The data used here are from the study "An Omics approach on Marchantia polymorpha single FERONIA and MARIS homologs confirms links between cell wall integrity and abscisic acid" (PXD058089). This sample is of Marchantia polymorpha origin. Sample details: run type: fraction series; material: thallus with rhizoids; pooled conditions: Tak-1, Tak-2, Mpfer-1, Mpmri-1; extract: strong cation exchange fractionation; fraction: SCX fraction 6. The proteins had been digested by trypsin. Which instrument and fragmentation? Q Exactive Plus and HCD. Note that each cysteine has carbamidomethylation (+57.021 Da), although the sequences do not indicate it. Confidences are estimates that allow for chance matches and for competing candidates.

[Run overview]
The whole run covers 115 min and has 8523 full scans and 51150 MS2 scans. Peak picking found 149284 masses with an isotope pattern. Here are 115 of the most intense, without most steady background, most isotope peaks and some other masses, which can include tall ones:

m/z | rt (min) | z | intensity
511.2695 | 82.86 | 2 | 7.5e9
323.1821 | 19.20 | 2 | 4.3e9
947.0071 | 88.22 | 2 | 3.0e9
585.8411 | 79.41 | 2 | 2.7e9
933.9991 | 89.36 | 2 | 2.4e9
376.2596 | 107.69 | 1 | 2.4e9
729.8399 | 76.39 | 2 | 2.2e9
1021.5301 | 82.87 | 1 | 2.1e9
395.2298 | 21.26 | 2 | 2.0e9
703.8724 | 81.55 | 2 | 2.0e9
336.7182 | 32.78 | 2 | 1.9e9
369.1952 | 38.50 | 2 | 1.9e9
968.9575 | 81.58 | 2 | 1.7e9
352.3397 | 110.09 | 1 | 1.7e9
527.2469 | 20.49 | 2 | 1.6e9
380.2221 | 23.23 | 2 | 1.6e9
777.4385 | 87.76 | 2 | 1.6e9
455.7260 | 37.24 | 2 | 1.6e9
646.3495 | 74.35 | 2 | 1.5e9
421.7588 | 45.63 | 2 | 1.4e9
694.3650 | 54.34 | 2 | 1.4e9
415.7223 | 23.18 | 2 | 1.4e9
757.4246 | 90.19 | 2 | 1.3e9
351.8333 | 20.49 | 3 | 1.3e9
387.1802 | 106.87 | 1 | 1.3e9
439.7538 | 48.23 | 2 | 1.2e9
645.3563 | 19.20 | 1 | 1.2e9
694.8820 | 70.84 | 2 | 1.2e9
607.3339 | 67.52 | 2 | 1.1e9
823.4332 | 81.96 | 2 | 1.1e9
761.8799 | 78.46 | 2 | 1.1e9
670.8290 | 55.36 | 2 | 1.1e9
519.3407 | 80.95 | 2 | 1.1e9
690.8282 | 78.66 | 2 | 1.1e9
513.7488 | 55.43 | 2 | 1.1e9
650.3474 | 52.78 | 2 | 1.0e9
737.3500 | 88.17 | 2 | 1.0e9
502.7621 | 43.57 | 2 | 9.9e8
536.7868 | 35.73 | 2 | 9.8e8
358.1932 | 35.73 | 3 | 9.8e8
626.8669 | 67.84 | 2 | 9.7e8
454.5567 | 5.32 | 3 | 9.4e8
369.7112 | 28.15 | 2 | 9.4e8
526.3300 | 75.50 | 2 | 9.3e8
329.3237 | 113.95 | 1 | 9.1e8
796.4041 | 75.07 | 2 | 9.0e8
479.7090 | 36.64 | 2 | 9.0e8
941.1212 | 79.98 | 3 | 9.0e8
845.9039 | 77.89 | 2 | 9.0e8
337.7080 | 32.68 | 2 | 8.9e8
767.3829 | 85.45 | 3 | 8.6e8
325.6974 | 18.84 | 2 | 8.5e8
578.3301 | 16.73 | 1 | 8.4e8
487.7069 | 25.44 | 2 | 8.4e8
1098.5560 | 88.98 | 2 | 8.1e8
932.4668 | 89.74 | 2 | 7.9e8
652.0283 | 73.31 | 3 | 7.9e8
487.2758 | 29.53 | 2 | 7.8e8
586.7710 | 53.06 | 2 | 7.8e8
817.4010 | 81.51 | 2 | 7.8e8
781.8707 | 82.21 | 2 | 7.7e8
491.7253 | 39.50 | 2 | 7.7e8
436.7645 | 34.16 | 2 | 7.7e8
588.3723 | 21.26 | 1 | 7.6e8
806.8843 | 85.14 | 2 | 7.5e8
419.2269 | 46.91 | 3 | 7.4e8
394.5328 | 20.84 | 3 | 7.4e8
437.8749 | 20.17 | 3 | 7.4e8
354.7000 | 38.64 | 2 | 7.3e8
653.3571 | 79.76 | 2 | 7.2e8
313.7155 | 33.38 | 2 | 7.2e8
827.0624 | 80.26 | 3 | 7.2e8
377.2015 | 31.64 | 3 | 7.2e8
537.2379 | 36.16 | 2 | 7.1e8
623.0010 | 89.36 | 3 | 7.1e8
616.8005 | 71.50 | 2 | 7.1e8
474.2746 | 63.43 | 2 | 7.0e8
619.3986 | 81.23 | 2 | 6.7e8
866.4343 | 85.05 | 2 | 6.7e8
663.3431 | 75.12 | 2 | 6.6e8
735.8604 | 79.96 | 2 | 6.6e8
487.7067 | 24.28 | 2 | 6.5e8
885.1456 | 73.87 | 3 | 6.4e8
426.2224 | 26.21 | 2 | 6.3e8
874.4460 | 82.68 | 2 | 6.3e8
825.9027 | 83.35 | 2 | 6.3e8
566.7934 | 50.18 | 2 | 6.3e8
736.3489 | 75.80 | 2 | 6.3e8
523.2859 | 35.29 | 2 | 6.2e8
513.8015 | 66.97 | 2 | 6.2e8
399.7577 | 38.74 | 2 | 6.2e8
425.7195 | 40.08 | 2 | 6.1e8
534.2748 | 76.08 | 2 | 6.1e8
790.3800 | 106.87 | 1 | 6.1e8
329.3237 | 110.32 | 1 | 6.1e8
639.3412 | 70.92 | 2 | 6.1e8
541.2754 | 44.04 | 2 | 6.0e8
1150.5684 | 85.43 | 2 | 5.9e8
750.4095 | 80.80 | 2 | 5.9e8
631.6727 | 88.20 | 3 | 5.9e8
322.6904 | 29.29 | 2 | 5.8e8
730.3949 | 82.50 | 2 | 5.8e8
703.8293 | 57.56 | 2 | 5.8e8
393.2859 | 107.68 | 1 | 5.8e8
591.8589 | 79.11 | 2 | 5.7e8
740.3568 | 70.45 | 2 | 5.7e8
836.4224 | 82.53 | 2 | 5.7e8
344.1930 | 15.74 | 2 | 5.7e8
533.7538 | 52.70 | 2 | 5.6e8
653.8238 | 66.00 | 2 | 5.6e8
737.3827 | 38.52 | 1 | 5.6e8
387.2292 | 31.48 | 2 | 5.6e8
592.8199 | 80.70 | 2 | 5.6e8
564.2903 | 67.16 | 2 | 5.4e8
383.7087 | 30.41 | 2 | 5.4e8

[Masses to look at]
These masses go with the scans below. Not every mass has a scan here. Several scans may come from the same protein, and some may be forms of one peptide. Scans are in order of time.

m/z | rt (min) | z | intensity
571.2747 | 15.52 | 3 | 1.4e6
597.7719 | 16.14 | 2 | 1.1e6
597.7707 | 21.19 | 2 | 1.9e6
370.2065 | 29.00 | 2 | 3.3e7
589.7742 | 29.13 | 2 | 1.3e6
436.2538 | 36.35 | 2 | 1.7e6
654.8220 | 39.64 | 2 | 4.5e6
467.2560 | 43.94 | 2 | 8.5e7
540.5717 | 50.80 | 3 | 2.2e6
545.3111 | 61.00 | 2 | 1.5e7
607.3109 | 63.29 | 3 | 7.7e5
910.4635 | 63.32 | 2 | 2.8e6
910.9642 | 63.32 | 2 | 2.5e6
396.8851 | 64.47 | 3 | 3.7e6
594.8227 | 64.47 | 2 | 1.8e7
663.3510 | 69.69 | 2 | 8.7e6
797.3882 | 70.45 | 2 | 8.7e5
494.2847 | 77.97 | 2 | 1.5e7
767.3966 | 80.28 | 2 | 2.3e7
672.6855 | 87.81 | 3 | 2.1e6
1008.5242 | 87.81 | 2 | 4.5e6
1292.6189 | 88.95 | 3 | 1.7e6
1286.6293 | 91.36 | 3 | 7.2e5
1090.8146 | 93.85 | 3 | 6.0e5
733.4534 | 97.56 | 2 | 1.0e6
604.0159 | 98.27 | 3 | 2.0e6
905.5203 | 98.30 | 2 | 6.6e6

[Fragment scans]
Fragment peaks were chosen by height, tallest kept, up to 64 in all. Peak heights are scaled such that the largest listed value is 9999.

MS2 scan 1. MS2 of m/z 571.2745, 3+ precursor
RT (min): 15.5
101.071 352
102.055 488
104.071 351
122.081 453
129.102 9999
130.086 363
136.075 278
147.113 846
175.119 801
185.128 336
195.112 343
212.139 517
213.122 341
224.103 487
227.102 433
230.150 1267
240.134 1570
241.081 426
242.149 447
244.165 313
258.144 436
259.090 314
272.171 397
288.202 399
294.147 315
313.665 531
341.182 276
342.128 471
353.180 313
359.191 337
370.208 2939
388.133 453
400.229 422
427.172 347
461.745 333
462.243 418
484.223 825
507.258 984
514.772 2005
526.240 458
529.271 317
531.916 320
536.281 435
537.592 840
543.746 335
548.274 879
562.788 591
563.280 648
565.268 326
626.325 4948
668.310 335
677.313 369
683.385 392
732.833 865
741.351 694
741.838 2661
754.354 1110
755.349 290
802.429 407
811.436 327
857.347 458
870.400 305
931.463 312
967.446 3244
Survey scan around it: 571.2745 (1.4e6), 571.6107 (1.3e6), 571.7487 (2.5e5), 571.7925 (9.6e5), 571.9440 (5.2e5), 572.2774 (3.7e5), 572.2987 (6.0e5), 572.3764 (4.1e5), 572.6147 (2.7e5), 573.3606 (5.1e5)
Candidate peptides:
  TKEEEKPEDPEQPR, 0.99
Peak labels: {"y1 +R": 175.119, "y2 +P": 272.171, "y3 +Q": 400.229, "y4 +E": 529.271, "y5 +P": 626.325, "y5^2": 313.665, "y6 +D": 741.351, "y7 +E": 870.400, "y8 +P": 967.446, "y8^2": 484.223, "y9^2 +K": 548.274, "y11^2 +EE": 677.313, "y12^2 +E": 741.838, "y13^3 +K": 537.592, "b2 +TK": 230.150, "b3 +E": 359.191, "b9^2": 543.746, "y11-H2O^2": 668.310, "y12-H2O^2": 732.833, "b2-H2O": 212.139, "b2-NH3": 213.122, "b3-H2O": 341.182, "parent-H2O^3": 565.268, "internal PED": 342.128, "internal EEE": 388.133, "imm Q": 101.071, "imm E": 102.055}

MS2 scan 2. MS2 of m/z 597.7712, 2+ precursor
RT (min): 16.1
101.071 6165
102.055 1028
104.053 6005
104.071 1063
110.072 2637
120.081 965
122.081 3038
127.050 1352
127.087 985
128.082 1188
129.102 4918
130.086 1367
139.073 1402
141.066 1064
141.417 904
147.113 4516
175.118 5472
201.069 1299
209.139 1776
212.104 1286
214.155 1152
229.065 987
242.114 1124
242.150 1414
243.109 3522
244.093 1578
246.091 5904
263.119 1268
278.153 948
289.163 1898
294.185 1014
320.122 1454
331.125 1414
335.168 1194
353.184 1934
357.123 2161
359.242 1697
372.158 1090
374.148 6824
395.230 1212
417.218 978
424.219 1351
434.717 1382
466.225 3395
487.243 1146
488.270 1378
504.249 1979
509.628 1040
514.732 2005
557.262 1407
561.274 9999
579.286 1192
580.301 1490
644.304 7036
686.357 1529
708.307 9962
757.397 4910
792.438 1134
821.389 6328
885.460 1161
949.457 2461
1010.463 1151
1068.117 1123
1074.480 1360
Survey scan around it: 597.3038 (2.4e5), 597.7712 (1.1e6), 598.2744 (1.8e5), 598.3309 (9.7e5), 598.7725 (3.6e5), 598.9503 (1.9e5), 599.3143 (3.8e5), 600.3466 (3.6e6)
Candidate peptides:
  MNQIM[Oxidation]GSQGGR, 0.99
Peak labels: {"y1 +R": 175.118, "y3 +GG": 289.163, "y4 +Q": 417.218, "y5 +S": 504.249, "y6 +G": 561.274, "y7 +M[Oxidation]": 708.307, "y8 +I": 821.389, "y9 +Q": 949.457, "b2 +MN": 246.091, "b3 +Q": 374.148, "y8-CH4SO": 757.397, "y9-H2O^2": 466.225, "b2-NH3": 229.065, "b3-NH3": 357.123, "internal QI-CO": 214.155, "internal QI": 242.150, "internal NQ": 243.109, "imm Q": 101.071, "imm M": 104.053}

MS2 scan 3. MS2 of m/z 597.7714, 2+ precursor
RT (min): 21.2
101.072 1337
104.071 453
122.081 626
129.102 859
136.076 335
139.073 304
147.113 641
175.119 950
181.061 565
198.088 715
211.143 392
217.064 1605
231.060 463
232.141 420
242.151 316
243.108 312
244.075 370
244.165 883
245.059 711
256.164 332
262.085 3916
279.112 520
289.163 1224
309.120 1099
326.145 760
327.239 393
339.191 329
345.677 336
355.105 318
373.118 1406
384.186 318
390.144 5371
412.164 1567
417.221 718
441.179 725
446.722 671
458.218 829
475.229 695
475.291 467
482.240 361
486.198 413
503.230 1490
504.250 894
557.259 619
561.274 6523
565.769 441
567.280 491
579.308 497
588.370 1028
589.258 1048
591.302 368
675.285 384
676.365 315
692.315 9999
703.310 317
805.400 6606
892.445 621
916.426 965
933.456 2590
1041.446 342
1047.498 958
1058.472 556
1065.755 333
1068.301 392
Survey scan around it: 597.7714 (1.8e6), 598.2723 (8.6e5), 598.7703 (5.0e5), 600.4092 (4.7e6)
Same precursor as scan 2, but 5 min later. A modification may sit on another residue here, which would move the fragments between the two sites. Shared peaks include that scan's y1, y3, y4, y5 and y6.
Candidate peptides:
  M[Oxidation]NQIMGSQGGR, 0.99
Peak labels: {"y1 +R": 175.119, "y2 +G": 232.141, "y3 +G": 289.163, "y4 +Q": 417.221, "y5 +S": 504.250, "y6 +G": 561.274, "y7 +M": 692.315, "y8 +I": 805.400, "y9 +Q": 933.456, "y10 +N": 1047.498, "b2 +M[Oxidation]N": 262.085, "b3 +Q": 390.144, "b4 +I": 503.230, "y7-NH3": 675.285, "y9-NH3": 916.426, "b2-CH4SO": 198.088, "b2-H2O": 244.075, "b2-NH3": 245.059, "b3-CH4SO": 326.145, "b3-NH3": 373.118, "b4-NH3": 486.198, "parent-CH4SO^2": 565.769, "parent-NH3^2": 589.258, "internal QI": 242.151, "internal NQ": 243.108, "imm Q": 101.072}

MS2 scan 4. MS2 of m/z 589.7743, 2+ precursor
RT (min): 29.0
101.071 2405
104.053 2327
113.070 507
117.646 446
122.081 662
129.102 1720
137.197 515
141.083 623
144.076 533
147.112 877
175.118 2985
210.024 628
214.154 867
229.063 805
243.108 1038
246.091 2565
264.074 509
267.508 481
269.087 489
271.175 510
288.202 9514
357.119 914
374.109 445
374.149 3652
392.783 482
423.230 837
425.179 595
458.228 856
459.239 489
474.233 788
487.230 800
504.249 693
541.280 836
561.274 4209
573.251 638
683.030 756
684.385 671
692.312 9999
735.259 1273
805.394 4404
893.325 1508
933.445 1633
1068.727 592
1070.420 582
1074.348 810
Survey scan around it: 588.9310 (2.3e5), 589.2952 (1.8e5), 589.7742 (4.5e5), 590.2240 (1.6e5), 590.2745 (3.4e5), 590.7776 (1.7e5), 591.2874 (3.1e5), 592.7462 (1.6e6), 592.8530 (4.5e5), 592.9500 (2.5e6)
Against scan 2, this peptide measures about 15.99 Da lighter. Shared peaks include scan 2's b2, b3, y1, y5 and y6. Moved by the same mass: that scan's y7 to 692.312, y8 to 805.394, y9 to 933.445.
Candidate peptides:
  MNQIMGSQGGR, 0.99
Peak labels: {"y1 +R": 175.118, "y5": 504.249, "y6 +G": 561.274, "y7 +M": 692.312, "y8 +I": 805.394, "y9 +Q": 933.445, "b2 +MN": 246.091, "b3 +Q": 374.149, "b4 +I": 487.230, "y9-H2O^2": 458.228, "b2-NH3": 229.063, "b3-NH3": 357.119, "a4": 459.239, "internal NQ": 243.108, "imm Q": 101.071, "imm M": 104.053}

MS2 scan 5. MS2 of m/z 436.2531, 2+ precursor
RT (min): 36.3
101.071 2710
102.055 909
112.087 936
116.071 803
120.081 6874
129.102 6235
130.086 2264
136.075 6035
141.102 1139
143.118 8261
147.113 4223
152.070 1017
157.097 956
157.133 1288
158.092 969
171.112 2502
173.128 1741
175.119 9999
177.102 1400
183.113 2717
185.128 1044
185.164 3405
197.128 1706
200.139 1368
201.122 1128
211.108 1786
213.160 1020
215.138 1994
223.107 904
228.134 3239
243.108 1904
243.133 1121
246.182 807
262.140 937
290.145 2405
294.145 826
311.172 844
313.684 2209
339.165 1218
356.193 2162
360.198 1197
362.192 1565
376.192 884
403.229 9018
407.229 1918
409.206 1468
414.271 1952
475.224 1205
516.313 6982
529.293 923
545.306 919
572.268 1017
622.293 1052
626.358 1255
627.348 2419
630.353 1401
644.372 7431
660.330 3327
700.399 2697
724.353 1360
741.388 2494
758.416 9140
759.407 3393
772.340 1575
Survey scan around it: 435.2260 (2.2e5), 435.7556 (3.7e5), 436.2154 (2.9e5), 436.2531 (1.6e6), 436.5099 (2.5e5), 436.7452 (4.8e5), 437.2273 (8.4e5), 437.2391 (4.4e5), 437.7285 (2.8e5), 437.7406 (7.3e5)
Candidate peptides:
  INQILDR, 0.99
Peak labels: {"y1 +R": 175.119, "y2 +D": 290.145, "y3 +L": 403.229, "y4 +I": 516.313, "y5 +Q": 644.372, "y6 +N": 758.416, "b2 +IN": 228.134, "b3 +Q": 356.193, "y1-NH3": 158.092, "y5-H2O": 626.358, "y5-NH3": 627.348, "y5-H2O^2": 313.684, "y6-NH3": 741.388, "b2-NH3": 211.108, "b3-NH3": 339.165, "a2": 200.139, "imm Q": 101.071, "imm R-NH3": 112.087}

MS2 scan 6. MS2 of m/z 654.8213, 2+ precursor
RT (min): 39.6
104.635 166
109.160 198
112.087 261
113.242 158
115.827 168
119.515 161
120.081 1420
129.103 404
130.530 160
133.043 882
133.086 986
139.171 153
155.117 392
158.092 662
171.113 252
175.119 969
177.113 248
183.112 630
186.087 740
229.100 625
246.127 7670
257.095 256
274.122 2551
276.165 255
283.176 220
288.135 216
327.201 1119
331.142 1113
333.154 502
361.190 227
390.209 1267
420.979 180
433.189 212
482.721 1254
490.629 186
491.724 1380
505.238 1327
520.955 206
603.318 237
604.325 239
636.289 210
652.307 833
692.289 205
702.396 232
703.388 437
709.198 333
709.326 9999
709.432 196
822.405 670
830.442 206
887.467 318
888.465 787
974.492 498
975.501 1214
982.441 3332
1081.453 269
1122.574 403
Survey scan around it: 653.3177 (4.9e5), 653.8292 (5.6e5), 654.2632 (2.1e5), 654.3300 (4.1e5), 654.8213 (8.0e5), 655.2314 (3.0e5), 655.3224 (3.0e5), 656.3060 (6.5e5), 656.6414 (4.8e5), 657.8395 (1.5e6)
Candidate peptides:
  AVGVLMCSRCR, 0.30
Peak labels: {"y1 +R": 175.119, "y7": 982.441, "y7^2": 491.724, "b2 +AV": 171.113, "b4 +GV": 327.201, "b9": 974.492, "y1-NH3": 158.092, "y7-H2O^2": 482.721, "imm R-NH3": 112.087, "imm C(cam)": 133.043}

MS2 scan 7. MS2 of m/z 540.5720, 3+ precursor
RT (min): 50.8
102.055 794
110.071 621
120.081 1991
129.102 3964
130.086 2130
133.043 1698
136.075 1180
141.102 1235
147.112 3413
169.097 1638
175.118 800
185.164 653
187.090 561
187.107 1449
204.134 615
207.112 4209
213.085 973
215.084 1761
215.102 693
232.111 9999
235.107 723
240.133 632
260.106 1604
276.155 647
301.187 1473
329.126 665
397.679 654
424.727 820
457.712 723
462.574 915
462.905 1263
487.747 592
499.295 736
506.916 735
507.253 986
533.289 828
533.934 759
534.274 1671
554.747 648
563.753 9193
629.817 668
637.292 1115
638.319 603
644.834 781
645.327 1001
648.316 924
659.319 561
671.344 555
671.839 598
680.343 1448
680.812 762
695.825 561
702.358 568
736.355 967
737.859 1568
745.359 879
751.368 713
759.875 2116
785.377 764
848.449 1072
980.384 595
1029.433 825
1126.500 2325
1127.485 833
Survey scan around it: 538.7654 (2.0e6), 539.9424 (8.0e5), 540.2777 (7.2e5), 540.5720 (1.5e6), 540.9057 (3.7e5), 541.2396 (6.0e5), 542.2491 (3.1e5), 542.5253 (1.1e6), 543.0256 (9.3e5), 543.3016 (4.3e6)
Candidate peptides:
  CVSFPDEHDGSLEK, 0.99
Peak labels: {"y1 +K": 147.112, "y2 +E": 276.155, "y5 +GSL": 533.289, "y6 +D": 648.316, "y7 +H": 785.377, "y8^2 +E": 457.712, "y9 +D": 1029.433, "y10 +P": 1126.500, "y10^2": 563.753, "y11^2 +F": 637.292, "y12^2 +S": 680.812, "b2 +CV": 260.106, "y1-H2O": 129.102, "y1-NH3": 130.086, "y10-H2O^2": 554.747, "b3-H2O": 329.126, "a1": 133.043, "a2": 232.111, "internal VS-H2O": 169.097, "internal VS": 187.107, "internal SF-CO": 207.112, "internal PD": 213.085, "internal SF": 235.107, "imm E": 102.055, "imm H": 110.071, "imm F": 120.081}

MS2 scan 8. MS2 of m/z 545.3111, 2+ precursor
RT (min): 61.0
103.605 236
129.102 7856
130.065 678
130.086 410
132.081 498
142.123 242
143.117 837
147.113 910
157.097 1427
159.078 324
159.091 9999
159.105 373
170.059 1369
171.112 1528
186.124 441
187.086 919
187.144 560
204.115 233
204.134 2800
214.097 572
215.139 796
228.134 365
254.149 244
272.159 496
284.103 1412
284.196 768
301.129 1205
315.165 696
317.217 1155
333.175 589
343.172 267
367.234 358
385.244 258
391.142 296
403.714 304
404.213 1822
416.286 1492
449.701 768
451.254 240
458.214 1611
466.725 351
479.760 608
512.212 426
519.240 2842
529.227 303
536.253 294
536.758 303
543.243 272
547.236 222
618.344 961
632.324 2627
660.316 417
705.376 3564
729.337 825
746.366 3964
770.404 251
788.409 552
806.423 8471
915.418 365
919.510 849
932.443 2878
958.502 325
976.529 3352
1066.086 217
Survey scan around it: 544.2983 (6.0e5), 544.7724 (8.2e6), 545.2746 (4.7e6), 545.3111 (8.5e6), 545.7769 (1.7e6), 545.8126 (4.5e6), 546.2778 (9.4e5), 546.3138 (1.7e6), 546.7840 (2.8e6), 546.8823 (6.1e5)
Candidate peptides:
  LGITSSDVGIK, 0.95
Peak labels: {"y1 +K": 147.113, "y3 +GI": 317.217, "y4 +V": 416.286, "y6 +SD": 618.344, "y7 +S": 705.376, "y8 +T": 806.423, "y8^2": 403.714, "y9 +I": 919.510, "y10 +G": 976.529, "b2 +LG": 171.112, "b3 +I": 284.196, "b4 +T": 385.244, "y1-H2O": 129.102, "y1-NH3": 130.086, "y8-H2O": 788.409, "y9-H2O^2": 451.254, "y10-H2O^2": 479.760, "b4-H2O": 367.234, "a2": 143.117, "internal GIT-H2O": 254.149, "internal GIT": 272.159, "internal TSSD": 391.142}
Probably mixed in: GVWNLDAEGK, charge 2, m/z 544.77; its peaks: b2 157.097, y2 204.134, y3 333.175, y4 404.213, y5 519.240, y6 632.324, y7 746.366, y8 932.443

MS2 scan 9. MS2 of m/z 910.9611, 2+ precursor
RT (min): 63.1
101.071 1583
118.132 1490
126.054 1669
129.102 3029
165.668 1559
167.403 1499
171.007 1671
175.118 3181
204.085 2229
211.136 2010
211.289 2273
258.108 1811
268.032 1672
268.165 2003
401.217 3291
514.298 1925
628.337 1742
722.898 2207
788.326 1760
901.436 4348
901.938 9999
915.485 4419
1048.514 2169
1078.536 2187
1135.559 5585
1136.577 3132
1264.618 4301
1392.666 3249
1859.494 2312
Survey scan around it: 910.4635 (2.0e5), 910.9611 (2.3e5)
Candidate peptides:
  ITAAAQEGYGTGSVLPER via the M+1 peak, 0.90
Peak labels: {"y1 +R": 175.118, "y3 +PE": 401.217, "y4 +L": 514.298, "y9": 915.485, "y10 +Y": 1078.536, "y11 +G": 1135.559, "y12 +E": 1264.618, "y13 +Q": 1392.666, "b3-H2O": 268.165, "parent-NH3^2": 901.938, "internal QE": 258.108, "imm Q": 101.071}

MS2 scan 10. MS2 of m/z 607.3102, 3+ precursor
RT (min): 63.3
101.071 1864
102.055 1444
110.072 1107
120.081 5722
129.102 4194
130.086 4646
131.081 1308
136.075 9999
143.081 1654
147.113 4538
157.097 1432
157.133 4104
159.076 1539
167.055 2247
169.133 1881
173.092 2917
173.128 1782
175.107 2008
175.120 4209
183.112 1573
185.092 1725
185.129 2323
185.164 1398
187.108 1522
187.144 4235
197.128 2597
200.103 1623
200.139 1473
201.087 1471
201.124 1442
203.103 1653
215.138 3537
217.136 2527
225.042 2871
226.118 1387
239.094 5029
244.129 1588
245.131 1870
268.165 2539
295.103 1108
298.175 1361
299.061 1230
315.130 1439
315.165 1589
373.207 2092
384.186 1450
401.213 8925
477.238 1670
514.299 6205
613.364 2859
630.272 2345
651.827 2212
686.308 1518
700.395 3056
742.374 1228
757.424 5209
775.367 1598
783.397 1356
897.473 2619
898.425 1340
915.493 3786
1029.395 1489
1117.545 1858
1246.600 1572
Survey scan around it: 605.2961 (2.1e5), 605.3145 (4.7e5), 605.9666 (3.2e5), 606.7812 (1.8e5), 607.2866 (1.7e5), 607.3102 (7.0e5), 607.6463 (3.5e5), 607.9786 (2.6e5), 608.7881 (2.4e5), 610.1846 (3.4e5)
Candidate peptides:
  ITAAAQEGYGTGSVLPER, 0.99
Peak labels: {"y1 +R": 175.120, "y3 +PE": 401.213, "y4 +L": 514.299, "y5 +V": 613.364, "y6 +S": 700.395, "y7 +G": 757.424, "y9 +GT": 915.493, "b2 +IT": 215.138, "b8": 742.374, "y3-NH3": 384.186, "y9-H2O": 897.473, "y11-H2O": 1117.545, "y12-H2O": 1246.600, "b2-H2O": 197.128, "b3-H2O": 268.165, "a2": 187.144, "internal GT-CO": 131.081, "internal AA": 143.081, "internal GT": 159.076, "internal TA": 173.092, "internal SV": 187.108, "internal AQ": 200.103, "internal TAA-H2O": 226.118, "internal TAA": 244.129, "internal QEG": 315.130, "internal TAAA": 315.165, "imm Q": 101.071, "imm E": 102.055, "imm Y": 136.075}

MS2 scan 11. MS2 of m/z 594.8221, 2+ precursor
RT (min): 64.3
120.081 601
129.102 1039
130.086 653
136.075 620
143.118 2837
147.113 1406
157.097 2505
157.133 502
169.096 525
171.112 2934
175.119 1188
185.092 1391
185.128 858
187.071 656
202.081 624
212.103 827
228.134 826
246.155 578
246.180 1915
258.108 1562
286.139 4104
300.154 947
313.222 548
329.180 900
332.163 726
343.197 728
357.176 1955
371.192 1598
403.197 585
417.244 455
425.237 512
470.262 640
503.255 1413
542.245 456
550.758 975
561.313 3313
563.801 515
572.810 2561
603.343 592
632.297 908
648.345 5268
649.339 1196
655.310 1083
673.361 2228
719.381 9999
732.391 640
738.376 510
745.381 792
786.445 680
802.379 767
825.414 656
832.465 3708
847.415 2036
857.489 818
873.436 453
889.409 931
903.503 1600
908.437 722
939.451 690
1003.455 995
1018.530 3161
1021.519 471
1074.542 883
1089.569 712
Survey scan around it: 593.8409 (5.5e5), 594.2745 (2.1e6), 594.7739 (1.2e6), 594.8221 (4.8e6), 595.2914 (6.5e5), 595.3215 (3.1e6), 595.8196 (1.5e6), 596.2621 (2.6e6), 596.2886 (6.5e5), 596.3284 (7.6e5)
Candidate peptides:
  VADALASPAAFR, 0.99
Peak labels: {"y1 +R": 175.119, "y5": 561.313, "y6 +S": 648.345, "y7 +A": 719.381, "y8 +L": 832.465, "y9 +A": 903.503, "y10 +D": 1018.530, "y11 +A": 1089.569, "b2 +VA": 171.112, "b3 +D": 286.139, "b4 +A": 357.176, "b5 +L": 470.262, "a2": 143.118, "a4": 329.180, "internal SP-CO": 157.097, "internal AL-CO": 157.133, "internal PA": 169.096, "internal SP": 185.092, "internal AL": 185.128, "internal AD": 187.071, "internal ADA": 258.108, "internal DAL": 300.154, "internal ALAS": 343.197, "internal ADAL": 371.192, "imm F": 120.081}

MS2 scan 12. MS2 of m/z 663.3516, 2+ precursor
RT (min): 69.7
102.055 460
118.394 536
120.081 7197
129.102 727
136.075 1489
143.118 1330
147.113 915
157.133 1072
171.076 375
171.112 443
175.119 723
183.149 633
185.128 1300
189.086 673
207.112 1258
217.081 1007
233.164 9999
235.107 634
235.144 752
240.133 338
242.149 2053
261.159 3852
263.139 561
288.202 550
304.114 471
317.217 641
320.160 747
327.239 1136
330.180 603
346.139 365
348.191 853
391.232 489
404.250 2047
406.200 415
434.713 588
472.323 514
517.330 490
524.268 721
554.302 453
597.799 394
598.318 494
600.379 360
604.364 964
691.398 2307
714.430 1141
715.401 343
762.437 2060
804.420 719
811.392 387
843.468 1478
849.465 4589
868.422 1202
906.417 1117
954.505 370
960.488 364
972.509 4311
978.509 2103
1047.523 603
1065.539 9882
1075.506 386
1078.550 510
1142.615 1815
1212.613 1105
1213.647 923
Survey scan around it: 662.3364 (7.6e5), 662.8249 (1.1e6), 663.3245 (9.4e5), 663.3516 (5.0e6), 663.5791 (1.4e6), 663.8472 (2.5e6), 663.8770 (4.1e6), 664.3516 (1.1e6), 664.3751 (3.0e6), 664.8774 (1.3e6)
Candidate peptides:
  LFSESASSISGLK, 0.99
Peak labels: {"y1 +K": 147.113, "y3 +GL": 317.217, "y4 +S": 404.250, "y5 +I": 517.330, "y6 +S": 604.364, "y7 +S": 691.398, "y8 +A": 762.437, "y9 +S": 849.465, "y10 +E": 978.509, "y11 +S": 1065.539, "y12 +F": 1212.613, "b2 +LF": 261.159, "b3 +S": 348.191, "y1-H2O": 129.102, "y11-H2O": 1047.523, "y11-H2O^2": 524.268, "y12-H2O^2": 597.799, "b3-H2O": 330.180, "a2": 233.164, "internal GL-CO": 143.118, "internal GL": 171.112, "internal SE-CO": 189.086, "internal FS-CO": 207.112, "internal SE": 217.081, "internal FS": 235.107, "internal SES": 304.114, "imm E": 102.055, "imm F": 120.081}
Probably mixed in: LAGIEENQALLR, charge 2, m/z 663.88; its peaks: y1 175.119, b2 185.128, b3 242.149, y2 288.202, y4 472.323, y5 600.379, y7 843.468, y8 972.509, y10 1142.615, y11 1213.647

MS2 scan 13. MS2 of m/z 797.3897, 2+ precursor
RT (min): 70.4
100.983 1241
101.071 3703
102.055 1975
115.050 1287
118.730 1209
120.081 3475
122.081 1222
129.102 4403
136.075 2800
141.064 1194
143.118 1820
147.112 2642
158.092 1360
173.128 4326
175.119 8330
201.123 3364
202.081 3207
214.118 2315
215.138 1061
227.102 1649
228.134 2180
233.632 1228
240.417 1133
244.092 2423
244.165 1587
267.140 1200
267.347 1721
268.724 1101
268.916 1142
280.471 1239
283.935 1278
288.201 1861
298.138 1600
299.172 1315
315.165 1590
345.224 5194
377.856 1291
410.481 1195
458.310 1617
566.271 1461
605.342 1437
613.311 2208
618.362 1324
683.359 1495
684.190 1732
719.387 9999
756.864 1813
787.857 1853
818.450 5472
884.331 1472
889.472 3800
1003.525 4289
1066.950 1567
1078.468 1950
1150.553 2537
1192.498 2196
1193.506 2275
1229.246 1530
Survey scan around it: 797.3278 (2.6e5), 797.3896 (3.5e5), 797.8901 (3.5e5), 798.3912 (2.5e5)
Candidate peptides:
  SLNEM[Oxidation]NAVNM[Oxidation]LGIR, 0.99
Peak labels: {"y1 +R": 175.119, "y2 +I": 288.201, "y3 +G": 345.224, "y4 +L": 458.310, "y5 +M[Oxidation]": 605.342, "y6 +N": 719.387, "y7 +V": 818.450, "y9 +NA": 1003.525, "y10 +M[Oxidation]": 1150.553, "b2 +SL": 201.123, "b3 +N": 315.165, "y1-NH3": 158.092, "b3-NH3": 298.138, "a2": 173.128, "imm E": 102.055}

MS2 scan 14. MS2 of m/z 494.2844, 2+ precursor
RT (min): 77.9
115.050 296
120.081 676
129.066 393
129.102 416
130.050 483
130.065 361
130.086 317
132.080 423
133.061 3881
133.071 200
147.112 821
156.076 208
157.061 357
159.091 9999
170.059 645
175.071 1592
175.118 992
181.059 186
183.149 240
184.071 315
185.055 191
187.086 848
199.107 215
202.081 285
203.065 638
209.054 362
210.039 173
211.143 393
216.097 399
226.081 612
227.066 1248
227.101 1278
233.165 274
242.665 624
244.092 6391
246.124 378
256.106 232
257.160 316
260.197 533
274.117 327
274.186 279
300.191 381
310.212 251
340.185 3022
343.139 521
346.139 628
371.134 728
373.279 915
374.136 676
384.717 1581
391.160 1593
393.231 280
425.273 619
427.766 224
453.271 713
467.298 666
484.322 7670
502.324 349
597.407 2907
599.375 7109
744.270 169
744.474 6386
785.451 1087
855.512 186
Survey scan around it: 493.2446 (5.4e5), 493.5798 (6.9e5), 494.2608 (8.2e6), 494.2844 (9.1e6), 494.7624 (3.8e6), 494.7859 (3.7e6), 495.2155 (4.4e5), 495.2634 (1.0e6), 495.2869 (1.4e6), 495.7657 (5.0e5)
Candidate peptides:
  DQFLPIVR, 0.99
Peak labels: {"y1 +R": 175.118, "y2 +V": 274.186, "y4 +PI": 484.322, "y4^2": 242.665, "y5 +L": 597.407, "y6 +F": 744.474, "b2 +DQ": 244.092, "b3 +F": 391.160, "y2-NH3": 257.160, "y4-NH3": 467.298, "y7-NH3": 855.512, "b2-H2O": 226.081, "b2-NH3": 227.066, "b3-NH3": 374.136, "a2": 216.097, "internal LP-CO": 183.149, "internal LP": 211.143, "internal PIV": 310.212, "imm F": 120.081}
Probably mixed in: DSWPELIK, charge 2, m/z 494.26; its peaks: y1 147.112, b2 203.065, y2 260.197, y3 373.279, y4 502.324, y5 599.375, y6 785.451

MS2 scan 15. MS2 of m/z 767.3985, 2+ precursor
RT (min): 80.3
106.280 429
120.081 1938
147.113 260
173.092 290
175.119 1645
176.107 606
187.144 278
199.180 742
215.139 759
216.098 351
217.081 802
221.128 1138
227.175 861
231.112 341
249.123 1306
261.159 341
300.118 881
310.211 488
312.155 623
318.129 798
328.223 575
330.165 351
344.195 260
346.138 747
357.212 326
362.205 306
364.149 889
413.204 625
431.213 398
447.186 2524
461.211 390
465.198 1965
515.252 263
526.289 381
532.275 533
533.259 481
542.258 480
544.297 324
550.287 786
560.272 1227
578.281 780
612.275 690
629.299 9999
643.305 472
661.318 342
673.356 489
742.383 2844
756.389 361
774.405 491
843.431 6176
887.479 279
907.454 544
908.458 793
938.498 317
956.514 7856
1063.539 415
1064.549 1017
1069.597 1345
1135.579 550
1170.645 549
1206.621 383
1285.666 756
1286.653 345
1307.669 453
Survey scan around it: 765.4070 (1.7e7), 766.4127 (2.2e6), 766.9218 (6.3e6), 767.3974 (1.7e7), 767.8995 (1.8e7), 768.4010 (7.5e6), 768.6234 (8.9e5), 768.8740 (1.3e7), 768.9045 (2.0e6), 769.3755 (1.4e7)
Candidate peptides:
  FTDTILTLPAGNDR, 0.99
Peak labels: {"y1 +R": 175.119, "y4 +GND": 461.211, "y6 +PA": 629.299, "y7 +L": 742.383, "y8 +T": 843.431, "y9 +L": 956.514, "y10 +I": 1069.597, "y11 +T": 1170.645, "y12 +D": 1285.666, "b2 +FT": 249.123, "b3 +D": 364.149, "b4 +T": 465.198, "b5 +I": 578.281, "y6-NH3": 612.275, "y9-H2O": 938.498, "b2-H2O": 231.112, "b3-H2O": 346.138, "b4-H2O": 447.186, "b5-H2O": 560.272, "b6-H2O": 673.356, "b7-H2O": 774.405, "b8-H2O": 887.479, "a2": 221.128, "a5": 550.287, "internal TI-CO": 187.144, "internal IL-CO": 199.180, "internal TI": 215.139, "internal TD": 217.081, "internal IL": 227.175, "internal TDT-H2O": 300.118, "internal TIL-H2O": 310.211, "internal DTI-H2O": 312.155, "internal TDT": 318.129, "internal TIL": 328.223, "internal DTI": 330.165, "internal TDTI": 431.213, "imm F": 120.081}

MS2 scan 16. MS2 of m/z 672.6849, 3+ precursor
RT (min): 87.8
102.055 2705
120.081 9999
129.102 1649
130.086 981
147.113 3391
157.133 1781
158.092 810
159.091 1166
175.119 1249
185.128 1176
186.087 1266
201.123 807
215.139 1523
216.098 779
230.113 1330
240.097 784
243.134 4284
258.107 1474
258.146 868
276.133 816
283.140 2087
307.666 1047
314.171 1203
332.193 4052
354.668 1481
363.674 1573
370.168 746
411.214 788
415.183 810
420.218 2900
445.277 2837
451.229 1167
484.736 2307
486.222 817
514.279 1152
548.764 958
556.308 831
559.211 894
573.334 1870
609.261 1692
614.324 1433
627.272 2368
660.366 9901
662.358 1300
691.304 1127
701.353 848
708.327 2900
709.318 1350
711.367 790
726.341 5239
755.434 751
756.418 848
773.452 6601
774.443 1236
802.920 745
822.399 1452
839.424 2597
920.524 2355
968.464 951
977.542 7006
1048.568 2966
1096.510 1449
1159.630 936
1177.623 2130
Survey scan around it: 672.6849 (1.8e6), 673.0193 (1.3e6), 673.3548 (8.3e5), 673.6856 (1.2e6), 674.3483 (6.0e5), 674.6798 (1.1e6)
Candidate peptides:
  QEPANSVLEAGFLSQLGQK, 0.99
Peak labels: {"y1 +K": 147.113, "y3 +GQ": 332.193, "y4 +L": 445.277, "y5 +Q": 573.334, "y6 +S": 660.366, "y7 +L": 773.452, "y8 +F": 920.524, "y9 +G": 977.542, "y10 +A": 1048.568, "y11 +E": 1177.623, "b2 +QE": 258.107, "b6": 627.272, "b7 +V": 726.341, "b8 +L": 839.424, "b9 +E": 968.464, "y1-H2O": 129.102, "y1-NH3": 130.086, "y2-NH3": 258.146, "y5-NH3": 556.308, "y7-H2O": 755.434, "y7-NH3": 756.418, "b2-H2O": 240.097, "b6-H2O": 609.261, "b7-H2O": 708.327, "b7-NH3": 709.318, "b8-NH3": 822.399, "a2": 230.113, "internal AN-CO": 158.092, "internal AN": 186.087, "internal LS": 201.123, "internal LE-CO": 215.139, "internal SQ": 216.098, "internal LE": 243.134, "internal AGF": 276.133, "internal PAN": 283.140, "internal LEA": 314.171, "imm E": 102.055, "imm F": 120.081}

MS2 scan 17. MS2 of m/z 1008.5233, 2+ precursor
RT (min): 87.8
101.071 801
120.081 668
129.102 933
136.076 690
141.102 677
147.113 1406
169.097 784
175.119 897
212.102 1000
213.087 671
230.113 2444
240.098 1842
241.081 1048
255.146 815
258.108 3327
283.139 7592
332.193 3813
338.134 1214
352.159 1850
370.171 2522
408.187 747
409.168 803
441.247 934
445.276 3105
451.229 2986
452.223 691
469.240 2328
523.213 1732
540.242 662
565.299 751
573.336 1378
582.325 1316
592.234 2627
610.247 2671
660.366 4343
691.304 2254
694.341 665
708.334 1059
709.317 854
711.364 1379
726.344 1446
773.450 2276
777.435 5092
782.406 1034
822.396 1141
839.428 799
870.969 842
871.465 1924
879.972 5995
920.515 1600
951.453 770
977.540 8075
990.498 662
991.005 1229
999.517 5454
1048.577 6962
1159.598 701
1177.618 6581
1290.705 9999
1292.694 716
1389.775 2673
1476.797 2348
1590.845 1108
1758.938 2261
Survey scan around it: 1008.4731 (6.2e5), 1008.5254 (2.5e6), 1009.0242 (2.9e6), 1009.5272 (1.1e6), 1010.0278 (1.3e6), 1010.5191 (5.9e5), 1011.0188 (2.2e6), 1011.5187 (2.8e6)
The same neutral mass as scan 16, at another charge and at about the same time. Recurring here: scan 16's y4, y5, y6, y7, y8, y9, y10 and y11.
Candidate peptides:
  QEPANSVLEAGFLSQLGQK, 0.99
Peak labels: {"y1 +K": 147.113, "y3 +GQ": 332.193, "y4 +L": 445.276, "y5 +Q": 573.336, "y6 +S": 660.366, "y7 +L": 773.450, "y8 +F": 920.515, "y9 +G": 977.540, "y10 +A": 1048.577, "y11 +E": 1177.618, "y12 +L": 1290.705, "y13 +V": 1389.775, "y14 +S": 1476.797, "y15 +N": 1590.845, "y17 +PA": 1758.938, "y17^2": 879.972, "b2 +QE": 258.108, "b5 +PAN": 540.242, "b7 +SV": 726.344, "b8 +L": 839.428, "y1-H2O": 129.102, "y17-H2O^2": 870.969, "y17-NH3^2": 871.465, "b2-H2O": 240.098, "b2-NH3": 241.081, "b3-NH3": 338.134, "b4-H2O": 408.187, "b4-NH3": 409.168, "b5-NH3": 523.213, "b6-NH3": 610.247, "b7-H2O": 708.334, "b7-NH3": 709.317, "b8-NH3": 822.396, "a1": 101.071, "a2": 230.113, "parent-H2O^2": 999.517, "internal PA-CO": 141.102, "internal PA": 169.097, "internal PAN": 283.139, "internal PANS": 370.171, "internal PANSV": 469.240, "internal PANSVL": 582.325, "imm F": 120.081}

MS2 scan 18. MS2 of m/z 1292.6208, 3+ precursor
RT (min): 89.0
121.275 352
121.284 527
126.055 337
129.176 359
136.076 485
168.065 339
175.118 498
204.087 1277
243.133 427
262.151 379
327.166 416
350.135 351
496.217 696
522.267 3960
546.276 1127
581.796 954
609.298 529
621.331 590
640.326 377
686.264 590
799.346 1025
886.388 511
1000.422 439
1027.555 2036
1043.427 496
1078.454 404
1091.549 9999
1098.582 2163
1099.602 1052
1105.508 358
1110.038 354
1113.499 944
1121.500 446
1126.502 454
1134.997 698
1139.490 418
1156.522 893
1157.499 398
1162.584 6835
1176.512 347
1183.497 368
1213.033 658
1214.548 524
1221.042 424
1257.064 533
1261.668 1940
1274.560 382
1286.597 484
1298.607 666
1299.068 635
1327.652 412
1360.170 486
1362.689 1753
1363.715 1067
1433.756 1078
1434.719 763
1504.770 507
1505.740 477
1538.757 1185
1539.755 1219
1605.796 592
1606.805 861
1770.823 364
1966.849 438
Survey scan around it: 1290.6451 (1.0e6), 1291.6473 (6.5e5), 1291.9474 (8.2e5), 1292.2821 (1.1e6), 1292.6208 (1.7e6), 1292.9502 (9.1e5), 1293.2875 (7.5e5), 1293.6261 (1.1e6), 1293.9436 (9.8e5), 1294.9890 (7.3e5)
Candidate peptides:
  GEYSYNLTDIPDKDDDISNITAATVAPTGNLLSM[Oxidation]SR via the M+2 peak, 0.90
Peak labels: {"y1 +R": 175.118, "y2 +S": 262.151, "y4 +SM[Oxidation]": 496.217, "y5 +L": 609.298, "y10": 1091.549, "y10^2": 546.276, "y11 +A": 1162.584, "y11^2": 581.796, "y12 +V": 1261.668, "y13 +T": 1362.689, "y14 +A": 1433.756, "y15 +A": 1504.770, "y16 +T": 1605.796, "b3 +GEY": 350.135, "b9": 1043.427, "b10 +I": 1156.522, "b19^2": 1078.454, "b20^2 +I": 1134.997, "b22^2 +TA": 1221.042, "y10-CH4SO": 1027.555, "y11-CH4SO": 1098.582, "b10-NH3": 1139.490, "b20-NH3^2": 1126.502, "b21-H2O^2": 1176.512, "b24-NH3^2": 1298.607, "internal APTG": 327.166, "internal PDKDDD": 686.264, "imm Y": 136.076, "y16 M+1": 1606.805}

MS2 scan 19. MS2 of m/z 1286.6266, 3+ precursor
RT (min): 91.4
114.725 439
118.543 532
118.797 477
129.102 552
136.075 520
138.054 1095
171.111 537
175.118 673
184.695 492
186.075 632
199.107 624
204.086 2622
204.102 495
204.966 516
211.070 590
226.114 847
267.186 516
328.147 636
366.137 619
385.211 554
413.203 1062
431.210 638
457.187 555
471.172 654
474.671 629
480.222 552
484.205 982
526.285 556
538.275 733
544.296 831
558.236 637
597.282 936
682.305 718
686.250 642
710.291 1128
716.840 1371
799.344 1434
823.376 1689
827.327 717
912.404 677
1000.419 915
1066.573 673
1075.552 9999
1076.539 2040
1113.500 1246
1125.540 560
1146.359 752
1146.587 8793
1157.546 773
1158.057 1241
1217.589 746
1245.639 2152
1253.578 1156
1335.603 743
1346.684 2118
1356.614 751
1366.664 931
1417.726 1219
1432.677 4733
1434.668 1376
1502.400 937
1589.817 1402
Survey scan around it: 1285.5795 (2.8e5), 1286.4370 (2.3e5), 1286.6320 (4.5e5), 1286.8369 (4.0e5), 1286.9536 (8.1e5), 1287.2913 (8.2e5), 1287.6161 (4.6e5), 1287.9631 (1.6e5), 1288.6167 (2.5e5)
Candidate peptides:
  GEYSYNLTDIPDKDDDISNITAATVAPTGNLLSMSR, 0.90
Peak labels: {"y1 +R": 175.118, "y4 +SMS": 480.222, "y10": 1075.552, "y10^2": 538.275, "y11 +A": 1146.587, "y12 +V": 1245.639, "y13 +T": 1346.684, "y14 +A": 1417.726, "y16 +TA": 1589.817, "y21^2": 1066.573, "b11": 1253.578, "b25^2": 1356.614, "internal VA": 171.111, "internal PT": 199.107, "imm Y": 136.075}

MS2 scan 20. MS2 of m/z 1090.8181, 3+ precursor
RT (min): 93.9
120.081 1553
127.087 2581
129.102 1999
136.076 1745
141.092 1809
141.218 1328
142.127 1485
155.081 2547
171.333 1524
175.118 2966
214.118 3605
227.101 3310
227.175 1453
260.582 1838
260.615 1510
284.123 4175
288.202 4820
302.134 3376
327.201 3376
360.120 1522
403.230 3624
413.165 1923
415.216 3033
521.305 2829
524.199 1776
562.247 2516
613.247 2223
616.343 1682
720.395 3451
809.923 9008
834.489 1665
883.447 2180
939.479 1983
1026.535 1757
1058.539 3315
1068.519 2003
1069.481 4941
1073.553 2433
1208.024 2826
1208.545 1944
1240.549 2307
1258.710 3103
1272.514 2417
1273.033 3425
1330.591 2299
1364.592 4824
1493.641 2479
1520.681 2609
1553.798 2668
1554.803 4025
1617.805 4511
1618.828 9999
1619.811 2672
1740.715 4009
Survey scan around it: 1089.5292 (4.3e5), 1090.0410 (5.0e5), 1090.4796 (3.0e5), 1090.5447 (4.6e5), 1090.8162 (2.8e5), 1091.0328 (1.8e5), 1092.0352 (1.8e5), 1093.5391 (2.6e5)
Candidate peptides:
  GPEEEALEM[Oxidation]EPEEDSHLFDEGFVDNFLK via the M+2 peak, 0.90
Peak labels: {"y4": 521.305, "y8": 939.479, "y9 +E": 1068.519, "y18^2": 1069.481, "b2 +GP": 155.081, "b3 +E": 284.123, "b4 +E": 413.165, "b6 +EA": 613.247, "y1-H2O": 129.102, "b5-H2O": 524.199, "a2": 127.087, "imm F": 120.081}

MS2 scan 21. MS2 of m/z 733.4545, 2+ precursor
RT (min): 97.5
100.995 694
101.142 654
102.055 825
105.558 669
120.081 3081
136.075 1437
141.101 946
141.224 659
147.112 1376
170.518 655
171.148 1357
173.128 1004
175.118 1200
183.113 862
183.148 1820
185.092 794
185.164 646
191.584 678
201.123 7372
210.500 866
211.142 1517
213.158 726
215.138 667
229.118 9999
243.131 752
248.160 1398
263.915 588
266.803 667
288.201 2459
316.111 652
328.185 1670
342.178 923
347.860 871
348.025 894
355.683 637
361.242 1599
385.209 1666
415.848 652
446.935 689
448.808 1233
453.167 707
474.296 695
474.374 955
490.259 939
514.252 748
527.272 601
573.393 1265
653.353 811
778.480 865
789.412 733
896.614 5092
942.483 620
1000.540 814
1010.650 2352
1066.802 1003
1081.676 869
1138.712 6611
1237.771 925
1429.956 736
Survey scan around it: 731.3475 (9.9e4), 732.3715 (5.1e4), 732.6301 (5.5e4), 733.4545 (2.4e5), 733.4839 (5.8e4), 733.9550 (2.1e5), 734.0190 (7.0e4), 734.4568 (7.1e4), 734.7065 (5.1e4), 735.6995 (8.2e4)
Candidate peptides:
  DLVGANPIILVLTK, 0.99
Peak labels: {"y1 +K": 147.112, "y2 +T": 248.160, "y3 +L": 361.242, "y5 +LV": 573.393, "y8 +PII": 896.614, "y8^2": 448.808, "y9 +N": 1010.650, "y10 +A": 1081.676, "y11 +G": 1138.712, "y12 +V": 1237.771, "b2 +DL": 229.118, "b3 +V": 328.185, "b4 +G": 385.209, "a2": 201.123, "internal PI-CO": 183.148, "internal LV-CO": 185.164, "internal PI": 211.142, "internal LV": 213.158, "internal LT": 215.138, "internal VGAN": 342.178}

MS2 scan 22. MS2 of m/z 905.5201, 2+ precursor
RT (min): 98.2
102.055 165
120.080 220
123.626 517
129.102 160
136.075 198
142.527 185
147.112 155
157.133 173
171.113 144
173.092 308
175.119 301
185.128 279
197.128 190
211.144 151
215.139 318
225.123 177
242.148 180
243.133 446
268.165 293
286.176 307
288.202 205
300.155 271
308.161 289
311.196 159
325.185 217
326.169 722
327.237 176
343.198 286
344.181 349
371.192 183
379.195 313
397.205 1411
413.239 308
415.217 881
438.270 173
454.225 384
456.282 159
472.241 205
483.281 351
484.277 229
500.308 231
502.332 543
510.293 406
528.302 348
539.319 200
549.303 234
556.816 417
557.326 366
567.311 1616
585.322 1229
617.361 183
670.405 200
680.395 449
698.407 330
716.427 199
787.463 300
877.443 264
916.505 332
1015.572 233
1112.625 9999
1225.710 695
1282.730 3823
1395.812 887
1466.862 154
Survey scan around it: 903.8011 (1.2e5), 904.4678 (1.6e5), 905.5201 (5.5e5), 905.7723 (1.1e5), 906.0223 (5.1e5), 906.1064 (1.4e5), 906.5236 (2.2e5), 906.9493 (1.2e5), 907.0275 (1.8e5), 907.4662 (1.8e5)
Candidate peptides:
  ELTALGLPVEAVDTILR, 0.99
Peak labels: {"y1 +R": 175.119, "y2 +L": 288.202, "y4 +TI": 502.332, "y5 +D": 617.361, "y6 +V": 716.427, "y7 +A": 787.463, "y8 +E": 916.505, "y9 +V": 1015.572, "y10 +P": 1112.625, "y10^2": 556.816, "y11 +L": 1225.710, "y12 +G": 1282.730, "y13 +L": 1395.812, "y14 +A": 1466.862, "b2 +EL": 243.133, "b3 +T": 344.181, "b4 +A": 415.217, "b5 +L": 528.302, "b6 +G": 585.322, "b7 +L": 698.407, "b2-H2O": 225.123, "b3-H2O": 326.169, "b4-H2O": 397.205, "b5-H2O": 510.293, "b6-H2O": 567.311, "b7-H2O": 680.395, "a1": 102.055, "a2": 215.139, "a5": 500.308, "a6": 557.326, "internal AL-CO": 157.133, "internal LG": 171.113, "internal TA": 173.092, "internal AL": 185.128, "internal PV": 197.128, "internal LP": 211.144, "internal ALG": 242.148, "internal GLP": 268.165, "internal LTA": 286.176, "internal VEA": 300.155, "internal TALG": 343.198}

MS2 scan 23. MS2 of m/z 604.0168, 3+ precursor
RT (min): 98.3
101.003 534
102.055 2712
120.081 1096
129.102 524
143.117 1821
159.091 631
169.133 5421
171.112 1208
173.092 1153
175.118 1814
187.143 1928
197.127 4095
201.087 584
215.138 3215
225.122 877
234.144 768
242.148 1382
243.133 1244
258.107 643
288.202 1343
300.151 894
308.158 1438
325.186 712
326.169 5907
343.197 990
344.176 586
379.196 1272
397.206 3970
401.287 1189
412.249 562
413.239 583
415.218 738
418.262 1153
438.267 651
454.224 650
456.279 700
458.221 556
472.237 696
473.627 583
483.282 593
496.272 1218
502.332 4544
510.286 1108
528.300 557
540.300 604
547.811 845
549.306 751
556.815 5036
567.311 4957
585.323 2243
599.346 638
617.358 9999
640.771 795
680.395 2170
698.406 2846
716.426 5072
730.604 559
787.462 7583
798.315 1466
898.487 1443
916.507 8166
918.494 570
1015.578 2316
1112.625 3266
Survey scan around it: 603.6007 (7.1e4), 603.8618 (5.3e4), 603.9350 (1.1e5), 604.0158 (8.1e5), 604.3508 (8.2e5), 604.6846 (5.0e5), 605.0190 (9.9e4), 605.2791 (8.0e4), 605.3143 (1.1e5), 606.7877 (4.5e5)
The same neutral mass as scan 22, in a different charge state and at about the same time. The peaks in common include scan 22's y4, y5, y6, y7, y8, y9, y10 and y10^2.
Candidate peptides:
  ELTALGLPVEAVDTILR, 0.99
Peak labels: {"y1 +R": 175.118, "y2 +L": 288.202, "y3 +I": 401.287, "y4 +T": 502.332, "y5 +D": 617.358, "y6 +V": 716.426, "y7 +A": 787.462, "y8 +E": 916.507, "y9 +V": 1015.578, "y10 +P": 1112.625, "y10^2": 556.815, "b2 +EL": 243.133, "b3 +T": 344.176, "b4 +A": 415.218, "b5 +L": 528.300, "b6 +G": 585.323, "b7 +L": 698.406, "y5-H2O": 599.346, "y8-H2O": 898.487, "y10-H2O^2": 547.811, "b2-H2O": 225.122, "b3-H2O": 326.169, "b4-H2O": 397.206, "b5-H2O": 510.286, "b6-H2O": 567.311, "b7-H2O": 680.395, "a1": 102.055, "a2": 215.138, "internal LG-CO": 143.117, "internal PV-CO": 169.133, "internal LG": 171.112, "internal TA": 173.092, "internal PV": 197.127, "internal EA": 201.087, "internal ALG": 242.148, "internal VEA": 300.151, "internal TALG": 343.197, "internal PVEAV": 496.272}

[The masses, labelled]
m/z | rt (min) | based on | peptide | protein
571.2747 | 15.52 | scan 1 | TKEEEKPEDPEQPR | RED-like N-terminal domain-containing protein (A0AAF6BJ76)
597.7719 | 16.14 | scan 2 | MNQIM[Oxidation]GSQGGR | Exocyst complex component Sec8 (A0A176VWR5)
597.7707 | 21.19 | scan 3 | M[Oxidation]NQIMGSQGGR | Exocyst complex component Sec8 (A0A176VWR5)
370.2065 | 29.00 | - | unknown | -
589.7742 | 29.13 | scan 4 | MNQIMGSQGGR | Exocyst complex component Sec8 (A0A176VWR5)
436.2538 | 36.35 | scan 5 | INQILDR | RED-like N-terminal domain-containing protein (A0AAF6BJ76)
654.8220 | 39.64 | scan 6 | AVGVLMCSRCR (only a guess) | Uncharacterized protein (A0AAF6BMU3), if the peptide is right
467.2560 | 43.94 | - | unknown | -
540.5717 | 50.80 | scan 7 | CVSFPDEHDGSLEK | Uncharacterized protein (A0AAF6BMU3)
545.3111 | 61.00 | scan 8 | LGITSSDVGIK | histidine--tRNA ligase (A0AAF6AWB2)
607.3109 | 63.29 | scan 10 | ITAAAQEGYGTGSVLPER | Exocyst complex component Sec8 (A0A176VWR5)
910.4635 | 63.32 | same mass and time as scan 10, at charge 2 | ITAAAQEGYGTGSVLPER | Exocyst complex component Sec8 (A0A176VWR5)
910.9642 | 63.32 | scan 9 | ITAAAQEGYGTGSVLPER via the M+1 peak | Exocyst complex component Sec8 (A0A176VWR5)
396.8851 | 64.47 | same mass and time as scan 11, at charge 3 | VADALASPAAFR | Exocyst complex component Sec8 (A0A176VWR5)
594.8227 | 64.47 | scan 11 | VADALASPAAFR | Exocyst complex component Sec8 (A0A176VWR5)
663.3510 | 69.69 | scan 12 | LFSESASSISGLK | Exocyst complex component Sec8 (A0A176VWR5)
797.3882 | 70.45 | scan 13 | SLNEM[Oxidation]NAVNM[Oxidation]LGIR | Exocyst complex component Sec8 (A0A176VWR5)
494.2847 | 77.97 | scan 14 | DQFLPIVR | Exocyst complex component Sec8 (A0A176VWR5)
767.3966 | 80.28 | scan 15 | FTDTILTLPAGNDR | Exocyst complex component Sec8 (A0A176VWR5)
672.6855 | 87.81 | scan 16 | QEPANSVLEAGFLSQLGQK | Exocyst complex component Sec8 (A0A176VWR5)
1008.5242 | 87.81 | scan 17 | QEPANSVLEAGFLSQLGQK | Exocyst complex component Sec8 (A0A176VWR5)
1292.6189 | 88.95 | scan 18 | GEYSYNLTDIPDKDDDISNITAATVAPTGNLLSM[Oxidation]SR via the M+2 peak | Exocyst complex component Sec8 (A0A176VWR5)
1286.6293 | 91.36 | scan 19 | GEYSYNLTDIPDKDDDISNITAATVAPTGNLLSMSR | Exocyst complex component Sec8 (A0A176VWR5)
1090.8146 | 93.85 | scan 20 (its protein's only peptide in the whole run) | GPEEEALEM[Oxidation]EPEEDSHLFDEGFVDNFLK via the M+2 peak | CP-type G domain-containing protein (A0AAF6ANK2) (rests on one peptide)
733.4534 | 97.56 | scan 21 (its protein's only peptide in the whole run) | DLVGANPIILVLTK | CP-type G domain-containing protein (A0AAF6ANK2) (rests on one peptide)
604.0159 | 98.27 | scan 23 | ELTALGLPVEAVDTILR | histidine--tRNA ligase (A0AAF6AWB2)
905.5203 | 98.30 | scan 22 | ELTALGLPVEAVDTILR | histidine--tRNA ligase (A0AAF6AWB2)

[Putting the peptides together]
- Scans 1 and 5: 2 peptides of RED-like N-terminal domain-containing protein (Mp_5g17010, A0AAF6BJ76). These scans cover residues 99-112 and 635-641 of its 673 residues.
- Scans 2, 3, 4, 9, 10, 11, 12, 13, 14, 15, 16, 17, 18 and 19: 9 peptides of Exocyst complex component Sec8 (AXG93_197s1040, A0A176VWR5). These scans cover residues 86-98, 223-258, 591-615, 619-636, 681-688, 695-706, 796-814 and 999-1012 of its 1099 residues.
- Scans 8, 22 and 23: 2 peptides of histidine--tRNA ligase (Mp_3g01430, A0AAF6AWB2). These scans cover residues 253-263 and 305-321 of its 1857 residues.
- Scans 20 and 21: 2 peptides of CP-type G domain-containing protein (Mp_1g10240, A0AAF6ANK2). These scans cover residues 315-328 and 485-512 of its 737 residues.